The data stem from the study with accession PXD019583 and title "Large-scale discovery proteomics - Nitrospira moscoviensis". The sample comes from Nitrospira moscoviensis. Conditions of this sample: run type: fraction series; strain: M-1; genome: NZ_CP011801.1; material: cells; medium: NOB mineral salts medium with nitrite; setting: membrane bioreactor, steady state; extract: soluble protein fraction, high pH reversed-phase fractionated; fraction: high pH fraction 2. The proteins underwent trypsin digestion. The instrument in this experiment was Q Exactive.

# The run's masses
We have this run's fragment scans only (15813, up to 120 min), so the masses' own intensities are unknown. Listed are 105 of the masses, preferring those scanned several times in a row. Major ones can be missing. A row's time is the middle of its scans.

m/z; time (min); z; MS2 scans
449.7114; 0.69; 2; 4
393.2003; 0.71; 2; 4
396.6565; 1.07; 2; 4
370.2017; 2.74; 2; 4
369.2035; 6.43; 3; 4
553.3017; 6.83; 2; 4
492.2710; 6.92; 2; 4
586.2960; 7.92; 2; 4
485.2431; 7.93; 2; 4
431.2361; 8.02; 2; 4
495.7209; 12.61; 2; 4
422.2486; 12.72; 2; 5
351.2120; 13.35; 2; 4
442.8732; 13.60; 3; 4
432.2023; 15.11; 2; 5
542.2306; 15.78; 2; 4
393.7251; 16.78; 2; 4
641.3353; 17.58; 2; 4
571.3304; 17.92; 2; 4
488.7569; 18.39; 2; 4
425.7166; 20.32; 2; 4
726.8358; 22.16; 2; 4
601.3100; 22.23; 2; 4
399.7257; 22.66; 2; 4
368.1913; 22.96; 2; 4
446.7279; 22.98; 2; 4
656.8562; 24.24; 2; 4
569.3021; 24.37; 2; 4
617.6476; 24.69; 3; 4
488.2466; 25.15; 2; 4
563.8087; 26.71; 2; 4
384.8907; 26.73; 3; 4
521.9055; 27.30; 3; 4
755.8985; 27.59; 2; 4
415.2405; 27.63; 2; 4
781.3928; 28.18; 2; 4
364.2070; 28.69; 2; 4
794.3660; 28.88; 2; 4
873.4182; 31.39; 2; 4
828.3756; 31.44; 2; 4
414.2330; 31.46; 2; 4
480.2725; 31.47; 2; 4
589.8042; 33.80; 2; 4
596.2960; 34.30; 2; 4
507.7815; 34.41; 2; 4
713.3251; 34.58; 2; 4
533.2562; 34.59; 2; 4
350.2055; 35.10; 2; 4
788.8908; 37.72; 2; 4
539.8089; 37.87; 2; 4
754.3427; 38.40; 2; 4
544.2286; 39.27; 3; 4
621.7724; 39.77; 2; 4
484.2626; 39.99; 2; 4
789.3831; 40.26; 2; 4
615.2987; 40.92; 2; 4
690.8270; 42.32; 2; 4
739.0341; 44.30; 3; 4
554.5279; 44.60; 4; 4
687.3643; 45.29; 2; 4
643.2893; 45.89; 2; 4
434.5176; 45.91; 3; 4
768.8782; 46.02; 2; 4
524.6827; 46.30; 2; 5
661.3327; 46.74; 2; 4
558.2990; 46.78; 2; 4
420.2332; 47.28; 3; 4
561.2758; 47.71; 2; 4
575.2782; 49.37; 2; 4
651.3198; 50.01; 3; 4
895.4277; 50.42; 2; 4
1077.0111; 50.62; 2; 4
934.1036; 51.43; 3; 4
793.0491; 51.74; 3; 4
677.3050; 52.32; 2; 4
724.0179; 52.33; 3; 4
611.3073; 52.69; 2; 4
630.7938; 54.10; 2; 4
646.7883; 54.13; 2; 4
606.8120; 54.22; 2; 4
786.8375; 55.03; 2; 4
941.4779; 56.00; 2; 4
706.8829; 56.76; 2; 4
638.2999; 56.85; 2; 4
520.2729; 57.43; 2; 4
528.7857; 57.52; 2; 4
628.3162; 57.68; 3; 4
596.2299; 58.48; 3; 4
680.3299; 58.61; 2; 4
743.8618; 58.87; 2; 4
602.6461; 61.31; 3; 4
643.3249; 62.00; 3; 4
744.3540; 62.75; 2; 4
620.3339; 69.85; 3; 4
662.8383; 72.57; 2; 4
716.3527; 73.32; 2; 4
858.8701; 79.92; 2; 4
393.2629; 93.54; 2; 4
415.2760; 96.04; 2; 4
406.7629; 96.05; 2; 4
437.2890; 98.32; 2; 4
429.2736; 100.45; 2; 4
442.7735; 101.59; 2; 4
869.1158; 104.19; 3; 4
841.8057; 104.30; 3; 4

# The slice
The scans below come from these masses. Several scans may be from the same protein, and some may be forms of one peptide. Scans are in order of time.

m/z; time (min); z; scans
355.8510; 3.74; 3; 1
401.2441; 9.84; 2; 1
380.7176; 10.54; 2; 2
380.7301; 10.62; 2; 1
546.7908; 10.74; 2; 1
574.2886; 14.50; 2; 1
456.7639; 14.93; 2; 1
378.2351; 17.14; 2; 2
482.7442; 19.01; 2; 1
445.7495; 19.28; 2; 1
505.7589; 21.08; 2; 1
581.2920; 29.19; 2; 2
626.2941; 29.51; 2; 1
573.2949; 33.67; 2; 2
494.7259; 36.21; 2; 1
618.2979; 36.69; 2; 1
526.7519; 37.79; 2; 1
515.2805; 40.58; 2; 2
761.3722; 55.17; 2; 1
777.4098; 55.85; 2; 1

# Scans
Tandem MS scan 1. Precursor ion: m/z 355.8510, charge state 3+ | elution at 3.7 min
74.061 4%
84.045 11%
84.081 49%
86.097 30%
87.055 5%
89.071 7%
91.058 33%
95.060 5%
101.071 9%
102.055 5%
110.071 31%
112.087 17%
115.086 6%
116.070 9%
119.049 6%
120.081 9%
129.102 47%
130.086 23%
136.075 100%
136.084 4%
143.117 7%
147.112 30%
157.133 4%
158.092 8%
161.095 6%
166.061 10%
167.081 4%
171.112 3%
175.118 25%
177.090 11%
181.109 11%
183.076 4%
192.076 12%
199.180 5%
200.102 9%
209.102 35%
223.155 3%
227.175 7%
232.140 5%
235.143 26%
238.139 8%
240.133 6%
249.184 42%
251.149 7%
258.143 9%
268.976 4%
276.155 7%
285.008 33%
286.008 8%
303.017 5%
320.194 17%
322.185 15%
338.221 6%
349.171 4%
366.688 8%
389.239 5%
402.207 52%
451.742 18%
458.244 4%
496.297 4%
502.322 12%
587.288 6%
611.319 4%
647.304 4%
Best hit: YVAQESGRR
Est. probability: 0.99
Protein: Uncharacterized protein (NITMOv2_1725, A0A0K2GB22)
Peaks accounted for: {"175.118": "y1", "238.139": "y4 2+", "366.688": "y6 2+", "402.207": "y7 2+", "451.742": "y8 2+", "158.092": "y1-NH3", "458.244": "y4-NH3", "587.288": "y5-NH3", "235.143": "a2", "84.045": "E-H2O immonium", "101.071": "Q immonium", "102.055": "E immonium", "112.087": "R-NH3 immonium", "136.075": "Y immonium"}

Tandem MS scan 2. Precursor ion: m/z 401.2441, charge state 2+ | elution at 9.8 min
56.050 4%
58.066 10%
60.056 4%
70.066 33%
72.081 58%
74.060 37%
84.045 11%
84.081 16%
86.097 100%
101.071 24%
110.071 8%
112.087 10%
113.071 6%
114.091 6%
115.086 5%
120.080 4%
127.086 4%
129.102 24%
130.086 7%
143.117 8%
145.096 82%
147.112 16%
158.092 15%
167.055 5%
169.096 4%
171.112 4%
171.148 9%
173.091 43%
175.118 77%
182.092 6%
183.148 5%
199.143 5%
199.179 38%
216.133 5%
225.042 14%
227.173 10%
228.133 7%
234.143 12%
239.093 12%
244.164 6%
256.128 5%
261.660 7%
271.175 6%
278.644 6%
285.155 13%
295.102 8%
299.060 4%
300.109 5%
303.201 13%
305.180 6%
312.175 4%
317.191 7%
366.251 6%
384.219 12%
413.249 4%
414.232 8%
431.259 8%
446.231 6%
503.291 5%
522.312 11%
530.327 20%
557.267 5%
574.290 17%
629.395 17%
Best hit: TAVVQGVK
Est. probability: 0.99
Protein: Putative O-methyltransferase, family 2 (NITMOv2_3654, A0A0K2GGH7)
Peaks accounted for: {"147.112": "y1", "303.201": "y3", "431.259": "y4", "216.133": "y4 2+", "530.327": "y5", "629.395": "y6", "173.091": "b2", "129.102": "y1-H2O", "130.086": "y1-NH3", "413.249": "y4-H2O", "414.232": "y4-NH3", "74.060": "a1", "145.096": "a2", "244.164": "a3", "285.155": "int(VQG)", "384.219": "int(VVQG)", "72.081": "V immonium", "84.045": "Q-NH3 immonium", "84.081": "K-NH3 immonium", "101.071": "Q immonium"}

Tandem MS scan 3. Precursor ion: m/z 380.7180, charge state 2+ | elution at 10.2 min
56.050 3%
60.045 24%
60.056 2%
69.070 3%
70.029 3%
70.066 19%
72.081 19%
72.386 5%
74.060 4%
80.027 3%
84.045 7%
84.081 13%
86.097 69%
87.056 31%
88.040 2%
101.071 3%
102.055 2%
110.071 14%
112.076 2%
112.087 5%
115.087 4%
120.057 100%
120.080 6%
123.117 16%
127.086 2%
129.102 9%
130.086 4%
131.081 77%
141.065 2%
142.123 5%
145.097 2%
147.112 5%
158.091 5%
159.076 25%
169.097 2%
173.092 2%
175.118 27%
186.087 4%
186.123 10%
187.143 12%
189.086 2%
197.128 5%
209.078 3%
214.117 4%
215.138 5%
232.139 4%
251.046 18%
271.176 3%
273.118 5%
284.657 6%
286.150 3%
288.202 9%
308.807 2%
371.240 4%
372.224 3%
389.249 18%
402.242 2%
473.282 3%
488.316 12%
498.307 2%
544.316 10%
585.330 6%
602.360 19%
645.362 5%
Best hit: SANVTLR
Est. probability: 0.99
Protein: Isocitrate dehydrogenase [NAD] catalytic subunit 5, mitochondrial (IDH, A0A0K2GFJ5)
Peaks accounted for: {"175.118": "y1", "288.202": "y2", "389.249": "y3", "488.316": "y4", "602.360": "y5", "159.076": "b2", "273.118": "b3", "158.091": "y1-NH3", "271.176": "y2-NH3", "371.240": "y3-H2O", "372.224": "y3-NH3", "585.330": "y5-NH3", "141.065": "b2-H2O", "60.045": "a1", "131.081": "a2", "186.087": "int(AN)", "186.123": "int(NV-CO)", "214.117": "int(NV)", "72.081": "V immonium", "74.060": "T immonium", "86.097": "L/I immonium", "87.056": "N immonium", "112.087": "R-NH3 immonium"}
Another precursor seems to contribute: ITAAVQR (2+), giving b2 215.138, y3 402.242, y4 473.282, y5 544.316, y6 645.362

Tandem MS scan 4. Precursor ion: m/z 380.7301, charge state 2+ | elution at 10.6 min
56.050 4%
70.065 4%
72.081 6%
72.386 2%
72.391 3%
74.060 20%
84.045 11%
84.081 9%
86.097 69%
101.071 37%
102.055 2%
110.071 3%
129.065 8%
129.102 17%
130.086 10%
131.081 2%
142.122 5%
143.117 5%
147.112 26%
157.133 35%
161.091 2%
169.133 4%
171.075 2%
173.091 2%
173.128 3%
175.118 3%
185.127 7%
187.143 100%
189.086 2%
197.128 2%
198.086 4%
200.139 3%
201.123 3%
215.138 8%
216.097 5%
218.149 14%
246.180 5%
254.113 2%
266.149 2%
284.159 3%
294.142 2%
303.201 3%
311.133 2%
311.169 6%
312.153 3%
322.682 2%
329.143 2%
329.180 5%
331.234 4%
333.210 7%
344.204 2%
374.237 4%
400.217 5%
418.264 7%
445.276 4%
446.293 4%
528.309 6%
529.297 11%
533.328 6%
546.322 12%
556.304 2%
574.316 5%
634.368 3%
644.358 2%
Best hit: TIQSIAK
Est. probability: 0.99
Protein: Isocitrate dehydrogenase [NAD] catalytic subunit 5, mitochondrial (IDH, A0A0K2GFJ5)
Peaks accounted for: {"147.112": "y1", "218.149": "y2", "331.234": "y3", "418.264": "y4", "546.322": "y5", "215.138": "b2", "129.102": "y1-H2O", "130.086": "y1-NH3", "200.139": "y2-H2O", "201.123": "y2-NH3", "528.309": "y5-H2O", "529.297": "y5-NH3", "197.128": "b2-H2O", "74.060": "a1", "187.143": "a2", "157.133": "int(IA-CO)", "185.127": "int(IA)", "198.086": "int(QS-H2O)", "216.097": "int(QS)", "311.169": "int(IQS-H2O)", "329.180": "int(IQS)", "400.217": "int(QSIA)", "84.045": "Q-NH3 immonium", "84.081": "K-NH3 immonium", "86.097": "L/I immonium", "101.071": "Q immonium"}

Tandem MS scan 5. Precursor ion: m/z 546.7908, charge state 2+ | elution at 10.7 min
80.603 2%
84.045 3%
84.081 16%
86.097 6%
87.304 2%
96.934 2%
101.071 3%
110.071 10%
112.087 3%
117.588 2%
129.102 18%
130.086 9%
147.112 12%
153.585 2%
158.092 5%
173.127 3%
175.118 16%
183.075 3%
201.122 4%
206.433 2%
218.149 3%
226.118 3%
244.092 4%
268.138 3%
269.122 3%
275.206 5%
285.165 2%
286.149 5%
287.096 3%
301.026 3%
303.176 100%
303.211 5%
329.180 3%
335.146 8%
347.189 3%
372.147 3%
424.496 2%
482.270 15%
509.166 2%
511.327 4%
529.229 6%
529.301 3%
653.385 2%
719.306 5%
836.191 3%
Best hit: [Gln->pyro-Glu]-QADGNLHVKK
Est. probability: 0.99
Protein: Succinate dehydrogenase/fumarate reductase, flavoprotein subunit (sdhA or nadB, A0A0K2G833)
Peaks accounted for: {"147.112": "y1", "275.206": "y2", "511.327": "y4", "183.075": "b2", "719.306": "b7", "129.102": "y1-H2O", "130.086": "y1-NH3", "482.270": "y9-H2O 2+", "84.045": "a1", "244.092": "int(ADG)", "287.096": "int(DGN)", "84.081": "K-NH3 immonium", "86.097": "L/I immonium", "101.071": "Q immonium", "110.071": "H immonium"}

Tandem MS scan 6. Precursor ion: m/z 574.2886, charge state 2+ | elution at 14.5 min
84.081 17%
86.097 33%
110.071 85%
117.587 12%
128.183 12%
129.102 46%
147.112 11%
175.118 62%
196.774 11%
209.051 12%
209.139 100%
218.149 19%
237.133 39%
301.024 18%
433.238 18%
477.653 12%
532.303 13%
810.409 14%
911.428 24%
Best hit: HVTYDVGGTAK
Est. probability: 0.99
Protein: Isocitrate dehydrogenase [NAD] catalytic subunit 5, mitochondrial (IDH, A0A0K2GFJ5)
Peaks accounted for: {"147.112": "y1", "218.149": "y2", "433.238": "y5", "532.303": "y6", "237.133": "b2", "129.102": "y1-H2O", "209.139": "a2", "84.081": "K-NH3 immonium", "110.071": "H immonium"}

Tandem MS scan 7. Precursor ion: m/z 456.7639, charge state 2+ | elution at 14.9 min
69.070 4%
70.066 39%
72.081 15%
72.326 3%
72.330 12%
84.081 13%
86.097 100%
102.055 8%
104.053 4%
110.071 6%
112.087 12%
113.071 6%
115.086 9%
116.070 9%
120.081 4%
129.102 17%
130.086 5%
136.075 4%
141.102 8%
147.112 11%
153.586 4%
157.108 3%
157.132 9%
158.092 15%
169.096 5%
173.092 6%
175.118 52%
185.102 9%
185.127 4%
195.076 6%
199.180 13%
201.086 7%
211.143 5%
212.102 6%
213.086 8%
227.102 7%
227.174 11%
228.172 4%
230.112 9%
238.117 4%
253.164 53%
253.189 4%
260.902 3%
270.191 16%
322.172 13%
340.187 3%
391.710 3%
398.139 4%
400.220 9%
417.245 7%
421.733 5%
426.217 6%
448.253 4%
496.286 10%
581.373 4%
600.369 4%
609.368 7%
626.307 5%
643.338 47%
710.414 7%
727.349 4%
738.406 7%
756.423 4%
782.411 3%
Best hit: IRPELER
Est. probability: 0.99
Protein: Uncharacterized protein (NITMOv2_1725, A0A0K2GB22)
Peaks accounted for: {"175.118": "y1", "417.245": "y3", "643.338": "y5", "322.172": "y5 2+", "400.220": "y6 2+", "270.191": "b2", "496.286": "b4", "609.368": "b5", "738.406": "b6", "157.108": "y1-H2O", "158.092": "y1-NH3", "626.307": "y5-NH3", "782.411": "y6-NH3", "391.710": "y6-NH3 2+", "253.164": "b2-NH3", "581.373": "a5", "710.414": "a6", "448.253": "p-NH3 2+", "227.102": "int(PE)", "340.187": "int(PEL)", "70.066": "P immonium", "86.097": "L/I immonium", "102.055": "E immonium", "112.087": "R-NH3 immonium"}

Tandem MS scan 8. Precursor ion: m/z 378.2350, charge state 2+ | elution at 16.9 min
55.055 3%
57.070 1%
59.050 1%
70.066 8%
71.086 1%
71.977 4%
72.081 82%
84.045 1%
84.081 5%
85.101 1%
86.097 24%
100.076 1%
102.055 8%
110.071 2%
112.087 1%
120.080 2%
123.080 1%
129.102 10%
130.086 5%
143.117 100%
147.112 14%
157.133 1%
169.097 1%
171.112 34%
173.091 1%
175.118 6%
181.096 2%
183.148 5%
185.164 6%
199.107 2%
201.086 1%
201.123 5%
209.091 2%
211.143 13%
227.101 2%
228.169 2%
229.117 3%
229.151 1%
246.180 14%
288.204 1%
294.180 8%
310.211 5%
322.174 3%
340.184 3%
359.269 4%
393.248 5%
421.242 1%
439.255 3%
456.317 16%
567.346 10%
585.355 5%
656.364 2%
Best hit: AVEPLVK
Est. probability: 0.99
Protein: HEAT repeat domain-containing protein (NITMOv2_4496, A0A0K2GIV2)
Peaks accounted for: {"147.112": "y1", "246.180": "y2", "456.317": "y4", "585.355": "y5", "171.112": "b2", "129.102": "y1-H2O", "130.086": "y1-NH3", "228.169": "y2-H2O", "229.151": "y2-NH3", "567.346": "y5-H2O", "143.117": "a2", "183.148": "int(PL-CO)", "199.107": "int(EP-CO)", "201.123": "int(VE-CO)", "209.091": "int(EP-H2O)", "211.143": "int(PL)", "227.101": "int(EP)", "229.117": "int(VE)", "310.211": "int(PLV)", "322.174": "int(EPL-H2O)", "340.184": "int(EPL)", "439.255": "int(VEPL)", "70.066": "P immonium", "72.081": "V immonium", "84.045": "E-H2O immonium", "84.081": "K-NH3 immonium", "86.097": "L/I immonium", "102.055": "E immonium"}

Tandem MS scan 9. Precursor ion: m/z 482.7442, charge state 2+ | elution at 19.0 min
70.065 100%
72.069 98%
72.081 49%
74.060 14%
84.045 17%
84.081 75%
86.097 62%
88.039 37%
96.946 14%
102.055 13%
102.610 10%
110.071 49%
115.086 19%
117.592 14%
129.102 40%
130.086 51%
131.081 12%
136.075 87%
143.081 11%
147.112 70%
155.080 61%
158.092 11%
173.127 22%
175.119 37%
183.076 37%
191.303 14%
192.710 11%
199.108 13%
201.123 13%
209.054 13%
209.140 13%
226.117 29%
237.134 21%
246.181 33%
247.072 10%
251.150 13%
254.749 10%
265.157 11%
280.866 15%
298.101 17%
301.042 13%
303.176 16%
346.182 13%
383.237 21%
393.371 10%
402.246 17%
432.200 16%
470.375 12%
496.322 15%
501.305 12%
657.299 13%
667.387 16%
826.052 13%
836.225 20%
Compared with scan 5, the neutral mass is about 128.09 Da lighter. The peaks in common include scan 5's b2 and y1. Shifted by that mass: scan 5's y4 to 383.237 (y3 here).
Best hit: [Gln->pyro-Glu]-QADGNLHVK
Est. probability: 0.99
Protein: Succinate dehydrogenase/fumarate reductase, flavoprotein subunit (sdhA or nadB, A0A0K2G833)
Peaks accounted for: {"147.112": "y1", "246.181": "y2", "383.237": "y3", "496.322": "y4", "667.387": "y6", "183.076": "b2", "298.101": "b3", "129.102": "y1-H2O", "130.086": "y1-NH3", "84.045": "a1", "155.080": "a2", "72.081": "V immonium", "84.081": "K-NH3 immonium", "86.097": "L/I immonium", "88.039": "D immonium", "110.071": "H immonium"}

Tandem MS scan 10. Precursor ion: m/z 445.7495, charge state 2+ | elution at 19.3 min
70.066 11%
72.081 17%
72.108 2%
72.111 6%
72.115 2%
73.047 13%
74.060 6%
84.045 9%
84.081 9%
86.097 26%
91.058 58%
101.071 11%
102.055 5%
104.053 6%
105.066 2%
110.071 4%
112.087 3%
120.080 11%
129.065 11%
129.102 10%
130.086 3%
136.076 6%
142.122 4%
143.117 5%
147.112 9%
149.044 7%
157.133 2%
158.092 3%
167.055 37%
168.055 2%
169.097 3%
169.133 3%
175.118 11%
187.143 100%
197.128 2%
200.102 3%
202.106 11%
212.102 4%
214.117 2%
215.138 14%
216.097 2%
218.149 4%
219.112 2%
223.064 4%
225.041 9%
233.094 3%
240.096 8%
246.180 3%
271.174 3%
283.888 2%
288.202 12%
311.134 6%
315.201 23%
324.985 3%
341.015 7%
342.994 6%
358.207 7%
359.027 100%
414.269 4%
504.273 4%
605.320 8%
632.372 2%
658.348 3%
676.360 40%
Best hit: TIATSEIR
Est. probability: 0.99
Protein: Putative Amylo-alpha-1,6-glucosidase (NITMOv2_2514, A0A0K2GEB6)
Peaks accounted for: {"175.118": "y1", "288.202": "y2", "504.273": "y4", "605.320": "y5", "676.360": "y6", "215.138": "b2", "158.092": "y1-NH3", "271.174": "y2-NH3", "658.348": "y6-H2O", "197.128": "b2-H2O", "74.060": "a1", "187.143": "a2", "84.045": "E-H2O immonium", "86.097": "L/I immonium", "102.055": "E immonium", "112.087": "R-NH3 immonium"}

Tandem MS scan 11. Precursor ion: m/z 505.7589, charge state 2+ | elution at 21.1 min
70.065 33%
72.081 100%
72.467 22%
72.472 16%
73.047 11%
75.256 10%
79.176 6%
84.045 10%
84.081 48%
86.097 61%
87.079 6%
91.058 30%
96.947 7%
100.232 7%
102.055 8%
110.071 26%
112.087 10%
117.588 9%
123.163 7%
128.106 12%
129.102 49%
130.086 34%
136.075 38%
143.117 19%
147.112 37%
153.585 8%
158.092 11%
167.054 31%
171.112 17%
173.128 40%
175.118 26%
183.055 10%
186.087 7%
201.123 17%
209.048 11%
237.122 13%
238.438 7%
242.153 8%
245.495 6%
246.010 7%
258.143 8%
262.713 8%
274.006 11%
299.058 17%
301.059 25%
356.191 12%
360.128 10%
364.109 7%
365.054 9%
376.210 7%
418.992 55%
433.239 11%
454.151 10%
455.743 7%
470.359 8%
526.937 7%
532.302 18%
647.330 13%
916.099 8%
Against scan 6, this peptide measures about 137.06 Da lighter. Shared peaks include that scan's y1, y5 and y6.
Best hit: VTYDVGGTAK
Est. probability: 0.99
Protein: Isocitrate dehydrogenase [NAD] catalytic subunit 5, mitochondrial (IDH, A0A0K2GFJ5)
Peaks accounted for: {"147.112": "y1", "376.210": "y4", "433.239": "y5", "532.302": "y6", "647.330": "y7", "201.123": "b2", "129.102": "y1-H2O", "130.086": "y1-NH3", "258.143": "y6-NH3 2+", "173.128": "a2", "72.081": "V immonium", "84.081": "K-NH3 immonium", "136.075": "Y immonium"}

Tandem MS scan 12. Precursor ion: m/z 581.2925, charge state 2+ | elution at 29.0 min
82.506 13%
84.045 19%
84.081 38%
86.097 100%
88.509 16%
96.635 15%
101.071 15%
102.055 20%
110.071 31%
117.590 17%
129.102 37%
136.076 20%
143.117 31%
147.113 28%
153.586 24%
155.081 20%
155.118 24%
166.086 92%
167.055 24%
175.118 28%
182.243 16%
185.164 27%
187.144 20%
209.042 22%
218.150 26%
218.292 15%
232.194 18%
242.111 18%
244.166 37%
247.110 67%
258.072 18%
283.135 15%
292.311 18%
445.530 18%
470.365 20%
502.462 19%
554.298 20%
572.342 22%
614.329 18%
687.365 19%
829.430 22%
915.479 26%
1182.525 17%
Best hit: VM[Oxidation]VEDGPSIAK
Est. probability: 0.99
Protein: Succinate dehydrogenase/fumarate reductase, flavoprotein subunit (sdhA or nadB, A0A0K2G833)
Peaks accounted for: {"147.113": "y1", "218.150": "y2", "572.342": "y6", "687.365": "y7", "915.479": "y9", "247.110": "b2", "129.102": "y1-H2O", "242.111": "int(GPS)", "84.045": "E-H2O immonium", "84.081": "K-NH3 immonium", "86.097": "L/I immonium", "102.055": "E immonium"}

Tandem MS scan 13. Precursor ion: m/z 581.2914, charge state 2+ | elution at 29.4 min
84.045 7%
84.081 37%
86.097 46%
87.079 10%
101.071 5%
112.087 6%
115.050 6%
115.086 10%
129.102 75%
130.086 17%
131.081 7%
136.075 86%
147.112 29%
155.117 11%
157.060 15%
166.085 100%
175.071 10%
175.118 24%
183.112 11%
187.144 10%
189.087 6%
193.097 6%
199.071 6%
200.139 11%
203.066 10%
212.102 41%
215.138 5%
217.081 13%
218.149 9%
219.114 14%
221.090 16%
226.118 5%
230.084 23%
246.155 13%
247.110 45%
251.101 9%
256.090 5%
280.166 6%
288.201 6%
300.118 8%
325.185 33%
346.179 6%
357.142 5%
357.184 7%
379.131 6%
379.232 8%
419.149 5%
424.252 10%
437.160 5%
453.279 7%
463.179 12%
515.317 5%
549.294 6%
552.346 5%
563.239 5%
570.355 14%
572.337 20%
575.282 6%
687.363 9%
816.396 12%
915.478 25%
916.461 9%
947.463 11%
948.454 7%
Same precursor as scan 12 and at about the same time. Recurring here: scan 12's b2, y1, y2, y6, y7 and y9.
Best hit: VM[Oxidation]VEDGPSIAK
Est. probability: 0.99
Protein: Succinate dehydrogenase/fumarate reductase, flavoprotein subunit (sdhA or nadB, A0A0K2G833)
Peaks accounted for: {"147.112": "y1", "218.149": "y2", "515.317": "y5", "572.337": "y6", "687.363": "y7", "816.396": "y8", "915.478": "y9", "247.110": "b2", "346.179": "b3", "129.102": "y1-H2O", "130.086": "y1-NH3", "200.139": "y2-H2O", "183.112": "b2-CH4SO", "219.114": "a2", "549.294": "p-CH4SO 2+", "357.142": "int(DGPS)", "84.045": "E-H2O immonium", "84.081": "K-NH3 immonium", "86.097": "L/I immonium"}

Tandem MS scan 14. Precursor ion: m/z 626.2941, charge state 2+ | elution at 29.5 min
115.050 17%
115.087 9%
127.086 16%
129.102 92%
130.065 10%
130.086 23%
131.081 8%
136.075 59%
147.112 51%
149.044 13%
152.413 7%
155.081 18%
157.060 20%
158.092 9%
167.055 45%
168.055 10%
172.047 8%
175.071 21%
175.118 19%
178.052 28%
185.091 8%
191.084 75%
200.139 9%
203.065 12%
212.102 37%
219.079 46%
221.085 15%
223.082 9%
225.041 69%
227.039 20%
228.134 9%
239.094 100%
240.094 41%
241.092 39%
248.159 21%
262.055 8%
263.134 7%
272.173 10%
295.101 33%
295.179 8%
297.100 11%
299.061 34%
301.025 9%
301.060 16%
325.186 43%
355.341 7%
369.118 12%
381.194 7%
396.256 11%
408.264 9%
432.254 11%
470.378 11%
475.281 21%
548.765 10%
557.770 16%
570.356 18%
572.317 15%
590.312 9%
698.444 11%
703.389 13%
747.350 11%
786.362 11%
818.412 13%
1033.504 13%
Best hit: M[Oxidation]AGGTDIDNITK
Est. probability: 0.99
Protein: YjbQ family protein (NITMOv2_0798, A0A0K2G8E6)
Peaks accounted for: {"147.112": "y1", "248.159": "y2", "475.281": "y4", "590.312": "y5", "703.389": "y6", "818.412": "y7", "1033.504": "y10", "219.079": "b2", "129.102": "y1-H2O", "130.086": "y1-NH3", "155.081": "b2-CH4SO", "212.102": "b3-CH4SO", "191.084": "a2"}

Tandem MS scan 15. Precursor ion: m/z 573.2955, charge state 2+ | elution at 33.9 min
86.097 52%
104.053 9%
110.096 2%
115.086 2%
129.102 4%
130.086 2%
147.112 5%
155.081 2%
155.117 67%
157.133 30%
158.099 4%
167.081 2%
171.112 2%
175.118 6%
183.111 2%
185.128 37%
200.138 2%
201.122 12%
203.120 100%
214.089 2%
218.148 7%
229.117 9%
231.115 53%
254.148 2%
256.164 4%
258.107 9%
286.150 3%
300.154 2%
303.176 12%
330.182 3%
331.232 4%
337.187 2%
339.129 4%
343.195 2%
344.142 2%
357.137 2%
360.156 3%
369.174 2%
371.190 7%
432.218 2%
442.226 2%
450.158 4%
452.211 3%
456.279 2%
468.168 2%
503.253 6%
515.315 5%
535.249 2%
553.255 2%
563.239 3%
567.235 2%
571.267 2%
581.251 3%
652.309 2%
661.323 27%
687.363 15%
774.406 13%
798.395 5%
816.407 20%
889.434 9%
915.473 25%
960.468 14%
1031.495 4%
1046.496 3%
Relative to scan 13, this peptide measures about 15.99 Da lighter. Shared peaks include that scan's y1, y2, y5, y7, y8 and y9. Moved by the same mass: scan 13's b2 to 231.115, b3 to 330.182.
Best hit: VMVEDGPSIAK
Est. probability: 0.99
Protein: Succinate dehydrogenase/fumarate reductase, flavoprotein subunit (sdhA or nadB, A0A0K2G833)
Peaks accounted for: {"147.112": "y1", "218.148": "y2", "331.232": "y3", "515.315": "y5", "687.363": "y7", "816.407": "y8", "915.473": "y9", "231.115": "b2", "330.182": "b3", "129.102": "y1-H2O", "130.086": "y1-NH3", "200.138": "y2-H2O", "201.122": "y2-NH3", "798.395": "y8-H2O", "203.120": "a2", "155.081": "int(GP)", "229.117": "int(VE)", "344.142": "int(VED)", "357.137": "int(DGPS)", "360.156": "int(MVE)", "86.097": "L/I immonium", "104.053": "M immonium"}
Another precursor seems to contribute: LAADLSAAEQR (2+), giving y1 175.118, b2 185.128, b3 256.164, y2 303.176, b4 371.190, y3 432.218, y4 503.253, y6 661.323, y7 774.406, y8 889.434, y9 960.468

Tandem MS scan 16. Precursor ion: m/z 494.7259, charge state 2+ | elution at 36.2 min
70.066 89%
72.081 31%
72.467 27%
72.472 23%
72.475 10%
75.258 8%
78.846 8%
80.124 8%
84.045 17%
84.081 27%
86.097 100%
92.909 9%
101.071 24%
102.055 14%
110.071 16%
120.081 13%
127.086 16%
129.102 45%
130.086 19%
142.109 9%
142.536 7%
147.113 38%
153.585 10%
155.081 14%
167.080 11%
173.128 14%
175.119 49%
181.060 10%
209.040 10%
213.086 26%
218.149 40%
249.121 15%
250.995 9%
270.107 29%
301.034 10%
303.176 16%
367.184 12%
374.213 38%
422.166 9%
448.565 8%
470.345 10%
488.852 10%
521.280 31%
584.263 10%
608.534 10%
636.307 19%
Best hit: [Gln->pyro-Glu]-QSGPDFAQR
Est. probability: 0.99
Protein: Putative O-methyltransferase, family 2 (NITMOv2_3654, A0A0K2GGH7)
Peaks accounted for: {"175.119": "y1", "303.176": "y2", "374.213": "y3", "521.280": "y4", "636.307": "y5", "367.184": "y6 2+", "181.060": "b2-H2O", "84.045": "a1", "270.107": "int(GPD)", "70.066": "P immonium", "101.071": "Q immonium", "120.081": "F immonium"}

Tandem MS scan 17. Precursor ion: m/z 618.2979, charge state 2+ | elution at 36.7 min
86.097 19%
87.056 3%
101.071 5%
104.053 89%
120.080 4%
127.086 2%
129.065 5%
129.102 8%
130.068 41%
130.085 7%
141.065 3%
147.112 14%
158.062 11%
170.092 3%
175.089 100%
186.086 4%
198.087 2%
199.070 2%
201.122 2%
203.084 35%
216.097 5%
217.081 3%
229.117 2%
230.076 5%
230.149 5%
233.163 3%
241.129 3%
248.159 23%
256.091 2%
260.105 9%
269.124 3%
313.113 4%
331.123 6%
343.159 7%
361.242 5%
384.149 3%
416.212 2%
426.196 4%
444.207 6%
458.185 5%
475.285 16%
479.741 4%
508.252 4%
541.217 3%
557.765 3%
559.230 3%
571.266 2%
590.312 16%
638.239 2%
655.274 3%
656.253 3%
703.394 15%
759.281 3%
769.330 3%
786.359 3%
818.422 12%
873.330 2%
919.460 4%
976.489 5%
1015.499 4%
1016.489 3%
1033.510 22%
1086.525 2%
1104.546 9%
Relative to scan 14, the neutral mass is about 15.99 Da lighter. The peaks in common include that scan's y1, y2, y4, y5, y6, y7 and y10. Moved by the same mass: that scan's b2 to 203.084.
Best hit: MAGGTDIDNITK
Est. probability: 0.99
Protein: YjbQ family protein (NITMOv2_0798, A0A0K2G8E6)
Peaks accounted for: {"147.112": "y1", "248.159": "y2", "361.242": "y3", "475.285": "y4", "590.312": "y5", "703.394": "y6", "818.422": "y7", "919.460": "y8", "976.489": "y9", "1033.510": "y10", "1104.546": "y11", "203.084": "b2", "260.105": "b3", "129.102": "y1-H2O", "130.085": "y1-NH3", "230.149": "y2-H2O", "479.741": "y9-H2O 2+", "1015.499": "y10-H2O", "1016.489": "y10-NH3", "508.252": "y10-H2O 2+", "175.089": "a2", "101.071": "int(AG-CO)", "129.065": "int(AG)", "186.086": "int(AGG)", "198.087": "int(GGT-H2O)", "199.070": "int(TD-H2O)", "201.122": "int(DI-CO)", "216.097": "int(GGT)", "217.081": "int(TD)", "229.117": "int(DI)", "230.076": "int(DN)", "331.123": "int(GGTD)", "343.159": "int(IDN)", "444.207": "int(DNIT)", "458.185": "int(DIDN)", "86.097": "L/I immonium", "87.056": "N immonium", "104.053": "M immonium"}

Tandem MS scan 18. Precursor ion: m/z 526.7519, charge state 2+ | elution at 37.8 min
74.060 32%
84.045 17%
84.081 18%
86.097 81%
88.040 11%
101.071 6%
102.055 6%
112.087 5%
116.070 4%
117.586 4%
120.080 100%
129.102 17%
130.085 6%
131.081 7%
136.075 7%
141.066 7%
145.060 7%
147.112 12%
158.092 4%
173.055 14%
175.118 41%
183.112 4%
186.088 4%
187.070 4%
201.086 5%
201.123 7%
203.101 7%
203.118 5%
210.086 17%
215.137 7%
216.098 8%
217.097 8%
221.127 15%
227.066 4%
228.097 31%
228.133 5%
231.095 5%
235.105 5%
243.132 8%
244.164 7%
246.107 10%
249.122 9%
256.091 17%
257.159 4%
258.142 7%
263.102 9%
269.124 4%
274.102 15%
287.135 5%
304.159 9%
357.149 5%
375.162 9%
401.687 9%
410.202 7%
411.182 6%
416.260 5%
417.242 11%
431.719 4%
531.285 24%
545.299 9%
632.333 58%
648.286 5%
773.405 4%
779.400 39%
Best hit: DGTFTNLER
Est. probability: 0.99
Protein: Formate dehydrogenase, alpha subunit (fdsA, A0A0K2GHV6)
Peaks accounted for: {"175.118": "y1", "304.159": "y2", "417.242": "y3", "531.285": "y4", "632.333": "y5", "779.400": "y6", "173.055": "b2", "274.102": "b3", "158.092": "y1-NH3", "287.135": "y2-NH3", "431.719": "y7-H2O 2+", "256.091": "b3-H2O", "88.040": "a1", "145.060": "a2", "246.107": "a3", "215.137": "int(LE-CO)", "216.098": "int(TN)", "221.127": "int(TF-CO)", "228.133": "int(NL)", "243.132": "int(LE)", "249.122": "int(TF)", "74.060": "T immonium", "84.045": "E-H2O immonium", "86.097": "L/I immonium", "102.055": "E immonium", "112.087": "R-NH3 immonium", "120.080": "F immonium"}

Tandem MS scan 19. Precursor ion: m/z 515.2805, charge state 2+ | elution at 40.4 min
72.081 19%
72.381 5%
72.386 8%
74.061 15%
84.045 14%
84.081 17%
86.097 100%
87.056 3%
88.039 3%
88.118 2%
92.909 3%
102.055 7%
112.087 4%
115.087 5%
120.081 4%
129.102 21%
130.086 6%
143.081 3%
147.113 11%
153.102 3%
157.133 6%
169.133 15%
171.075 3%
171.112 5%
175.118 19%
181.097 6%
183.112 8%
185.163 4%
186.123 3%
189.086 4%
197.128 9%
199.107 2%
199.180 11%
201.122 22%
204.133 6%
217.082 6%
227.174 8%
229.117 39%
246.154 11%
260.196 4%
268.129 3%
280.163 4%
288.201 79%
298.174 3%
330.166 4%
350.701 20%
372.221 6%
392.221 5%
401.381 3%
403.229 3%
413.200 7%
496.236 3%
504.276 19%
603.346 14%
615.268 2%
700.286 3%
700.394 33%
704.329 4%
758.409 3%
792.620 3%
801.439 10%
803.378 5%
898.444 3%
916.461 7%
Best hit: LDTPVTDIR
Est. probability: 0.99
Protein: NADH:ubiquinone reductase (non-electrogenic) (ndh, A0A0K2GB79)
Peaks accounted for: {"175.118": "y1", "288.201": "y2", "403.229": "y3", "504.276": "y4", "603.346": "y5", "700.394": "y6", "350.701": "y6 2+", "801.439": "y7", "916.461": "y8", "229.117": "b2", "330.166": "b3", "392.221": "y7-H2O 2+", "201.122": "a2", "169.133": "int(PV-CO)", "171.112": "int(TP-CO)", "181.097": "int(TP-H2O)", "189.086": "int(DT-CO)", "197.128": "int(PV)", "199.107": "int(TP)", "217.082": "int(DT)", "280.163": "int(TPV-H2O)", "298.174": "int(TPV)", "413.200": "int(DTPV)", "72.081": "V immonium", "74.061": "T immonium", "86.097": "L/I immonium", "88.039": "D immonium", "112.087": "R-NH3 immonium"}

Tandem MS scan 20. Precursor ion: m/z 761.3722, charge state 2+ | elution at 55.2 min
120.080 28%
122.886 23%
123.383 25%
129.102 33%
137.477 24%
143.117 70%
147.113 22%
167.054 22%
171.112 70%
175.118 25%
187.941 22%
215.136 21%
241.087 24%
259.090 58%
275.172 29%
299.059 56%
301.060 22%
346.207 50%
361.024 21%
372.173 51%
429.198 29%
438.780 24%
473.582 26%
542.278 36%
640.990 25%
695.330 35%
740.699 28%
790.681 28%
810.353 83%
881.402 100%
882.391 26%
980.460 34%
Best hit: AVEELVAN[Deamidated]SFDAGAK
Est. probability: 0.99
Protein: Uncharacterized protein (NITMOv2_1725, A0A0K2GB22)
Peaks accounted for: {"147.113": "y1", "275.172": "y3", "346.207": "y4", "695.330": "y7", "810.353": "y8", "881.402": "y9", "980.460": "y10", "171.112": "b2", "429.198": "b4", "542.278": "b5", "129.102": "y1-H2O", "143.117": "a2", "259.090": "int(EE)", "372.173": "int(EEL)", "120.080": "F immonium"}

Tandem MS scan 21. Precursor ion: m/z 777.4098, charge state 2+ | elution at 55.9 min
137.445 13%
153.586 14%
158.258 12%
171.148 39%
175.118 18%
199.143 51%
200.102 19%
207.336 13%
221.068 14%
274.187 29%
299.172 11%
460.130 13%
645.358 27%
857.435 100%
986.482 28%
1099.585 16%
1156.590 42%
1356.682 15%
Best hit: VVAQGLEPDEIEVR
Est. probability: 0.99
Protein: CBS domain-containing protein (NITMOv2_4286, A0A0K2GI67)
Peaks accounted for: {"175.118": "y1", "274.187": "y2", "645.358": "y5", "857.435": "y7", "986.482": "y8", "1099.585": "y9", "1156.590": "y10", "199.143": "b2", "171.148": "a2", "200.102": "int(AQ)", "299.172": "int(VAQ)"}

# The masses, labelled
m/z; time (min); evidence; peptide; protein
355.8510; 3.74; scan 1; YVAQESGRR; Uncharacterized protein (A0A0K2GB22)
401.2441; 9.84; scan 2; TAVVQGVK; Putative O-methyltransferase, family 2 (A0A0K2GGH7)
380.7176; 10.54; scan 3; SANVTLR; IDH
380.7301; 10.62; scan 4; TIQSIAK; IDH
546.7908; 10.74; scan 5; [Gln->pyro-Glu]-QADGNLHVKK; sdhA or nadB
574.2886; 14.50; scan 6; HVTYDVGGTAK; IDH
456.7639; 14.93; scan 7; IRPELER; Uncharacterized protein (A0A0K2GB22)
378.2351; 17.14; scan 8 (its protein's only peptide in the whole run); AVEPLVK; HEAT repeat domain-containing protein (A0A0K2GIV2) (rests on one peptide)
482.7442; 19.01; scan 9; [Gln->pyro-Glu]-QADGNLHVK; sdhA or nadB
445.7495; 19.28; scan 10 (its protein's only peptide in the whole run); TIATSEIR; Putative Amylo-alpha-1,6-glucosidase (A0A0K2GEB6) (rests on one peptide)
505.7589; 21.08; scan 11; VTYDVGGTAK; IDH
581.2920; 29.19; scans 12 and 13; VM[Oxidation]VEDGPSIAK; sdhA or nadB
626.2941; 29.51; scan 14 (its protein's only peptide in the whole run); M[Oxidation]AGGTDIDNITK; YjbQ family protein (A0A0K2G8E6) (rests on one peptide)
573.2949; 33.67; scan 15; VMVEDGPSIAK; sdhA or nadB
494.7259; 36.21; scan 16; [Gln->pyro-Glu]-QSGPDFAQR; Putative O-methyltransferase, family 2 (A0A0K2GGH7)
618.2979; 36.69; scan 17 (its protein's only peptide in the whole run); MAGGTDIDNITK; YjbQ family protein (A0A0K2G8E6) (rests on one peptide)
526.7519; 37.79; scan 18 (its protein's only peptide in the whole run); DGTFTNLER; fdsA (rests on one peptide)
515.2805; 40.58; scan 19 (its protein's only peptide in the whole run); LDTPVTDIR; ndh (rests on one peptide)
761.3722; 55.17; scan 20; AVEELVAN[Deamidated]SFDAGAK; Uncharacterized protein (A0A0K2GB22)
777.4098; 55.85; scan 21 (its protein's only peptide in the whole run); VVAQGLEPDEIEVR; CBS domain-containing protein (A0A0K2GI67) (rests on one peptide)

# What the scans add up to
- Scans 1, 7 and 20: 3 peptides of Uncharacterized protein (NITMOv2_1725, A0A0K2GB22). These scans cover residues 40-54, 395-401 and 561-569 of its 851 residues.
- Scans 2 and 16: 2 peptides of Putative O-methyltransferase, family 2 (NITMOv2_3654, A0A0K2GGH7). These scans cover residues 148-156 and 320-327 of its 327 residues.
- Scans 3, 4, 6 and 11: 4 peptides of Isocitrate dehydrogenase [NAD] catalytic subunit 5, mitochondrial (IDH, A0A0K2GFJ5). These scans cover residues 56-62, 81-87 and 311-321 of its 337 residues.
- Scans 5, 9, 12, 13 and 15: 3 peptides of Succinate dehydrogenase/fumarate reductase, flavoprotein subunit (sdhA or nadB, A0A0K2G833). These scans cover residues 162-172 and 184-193 of its 527 residues.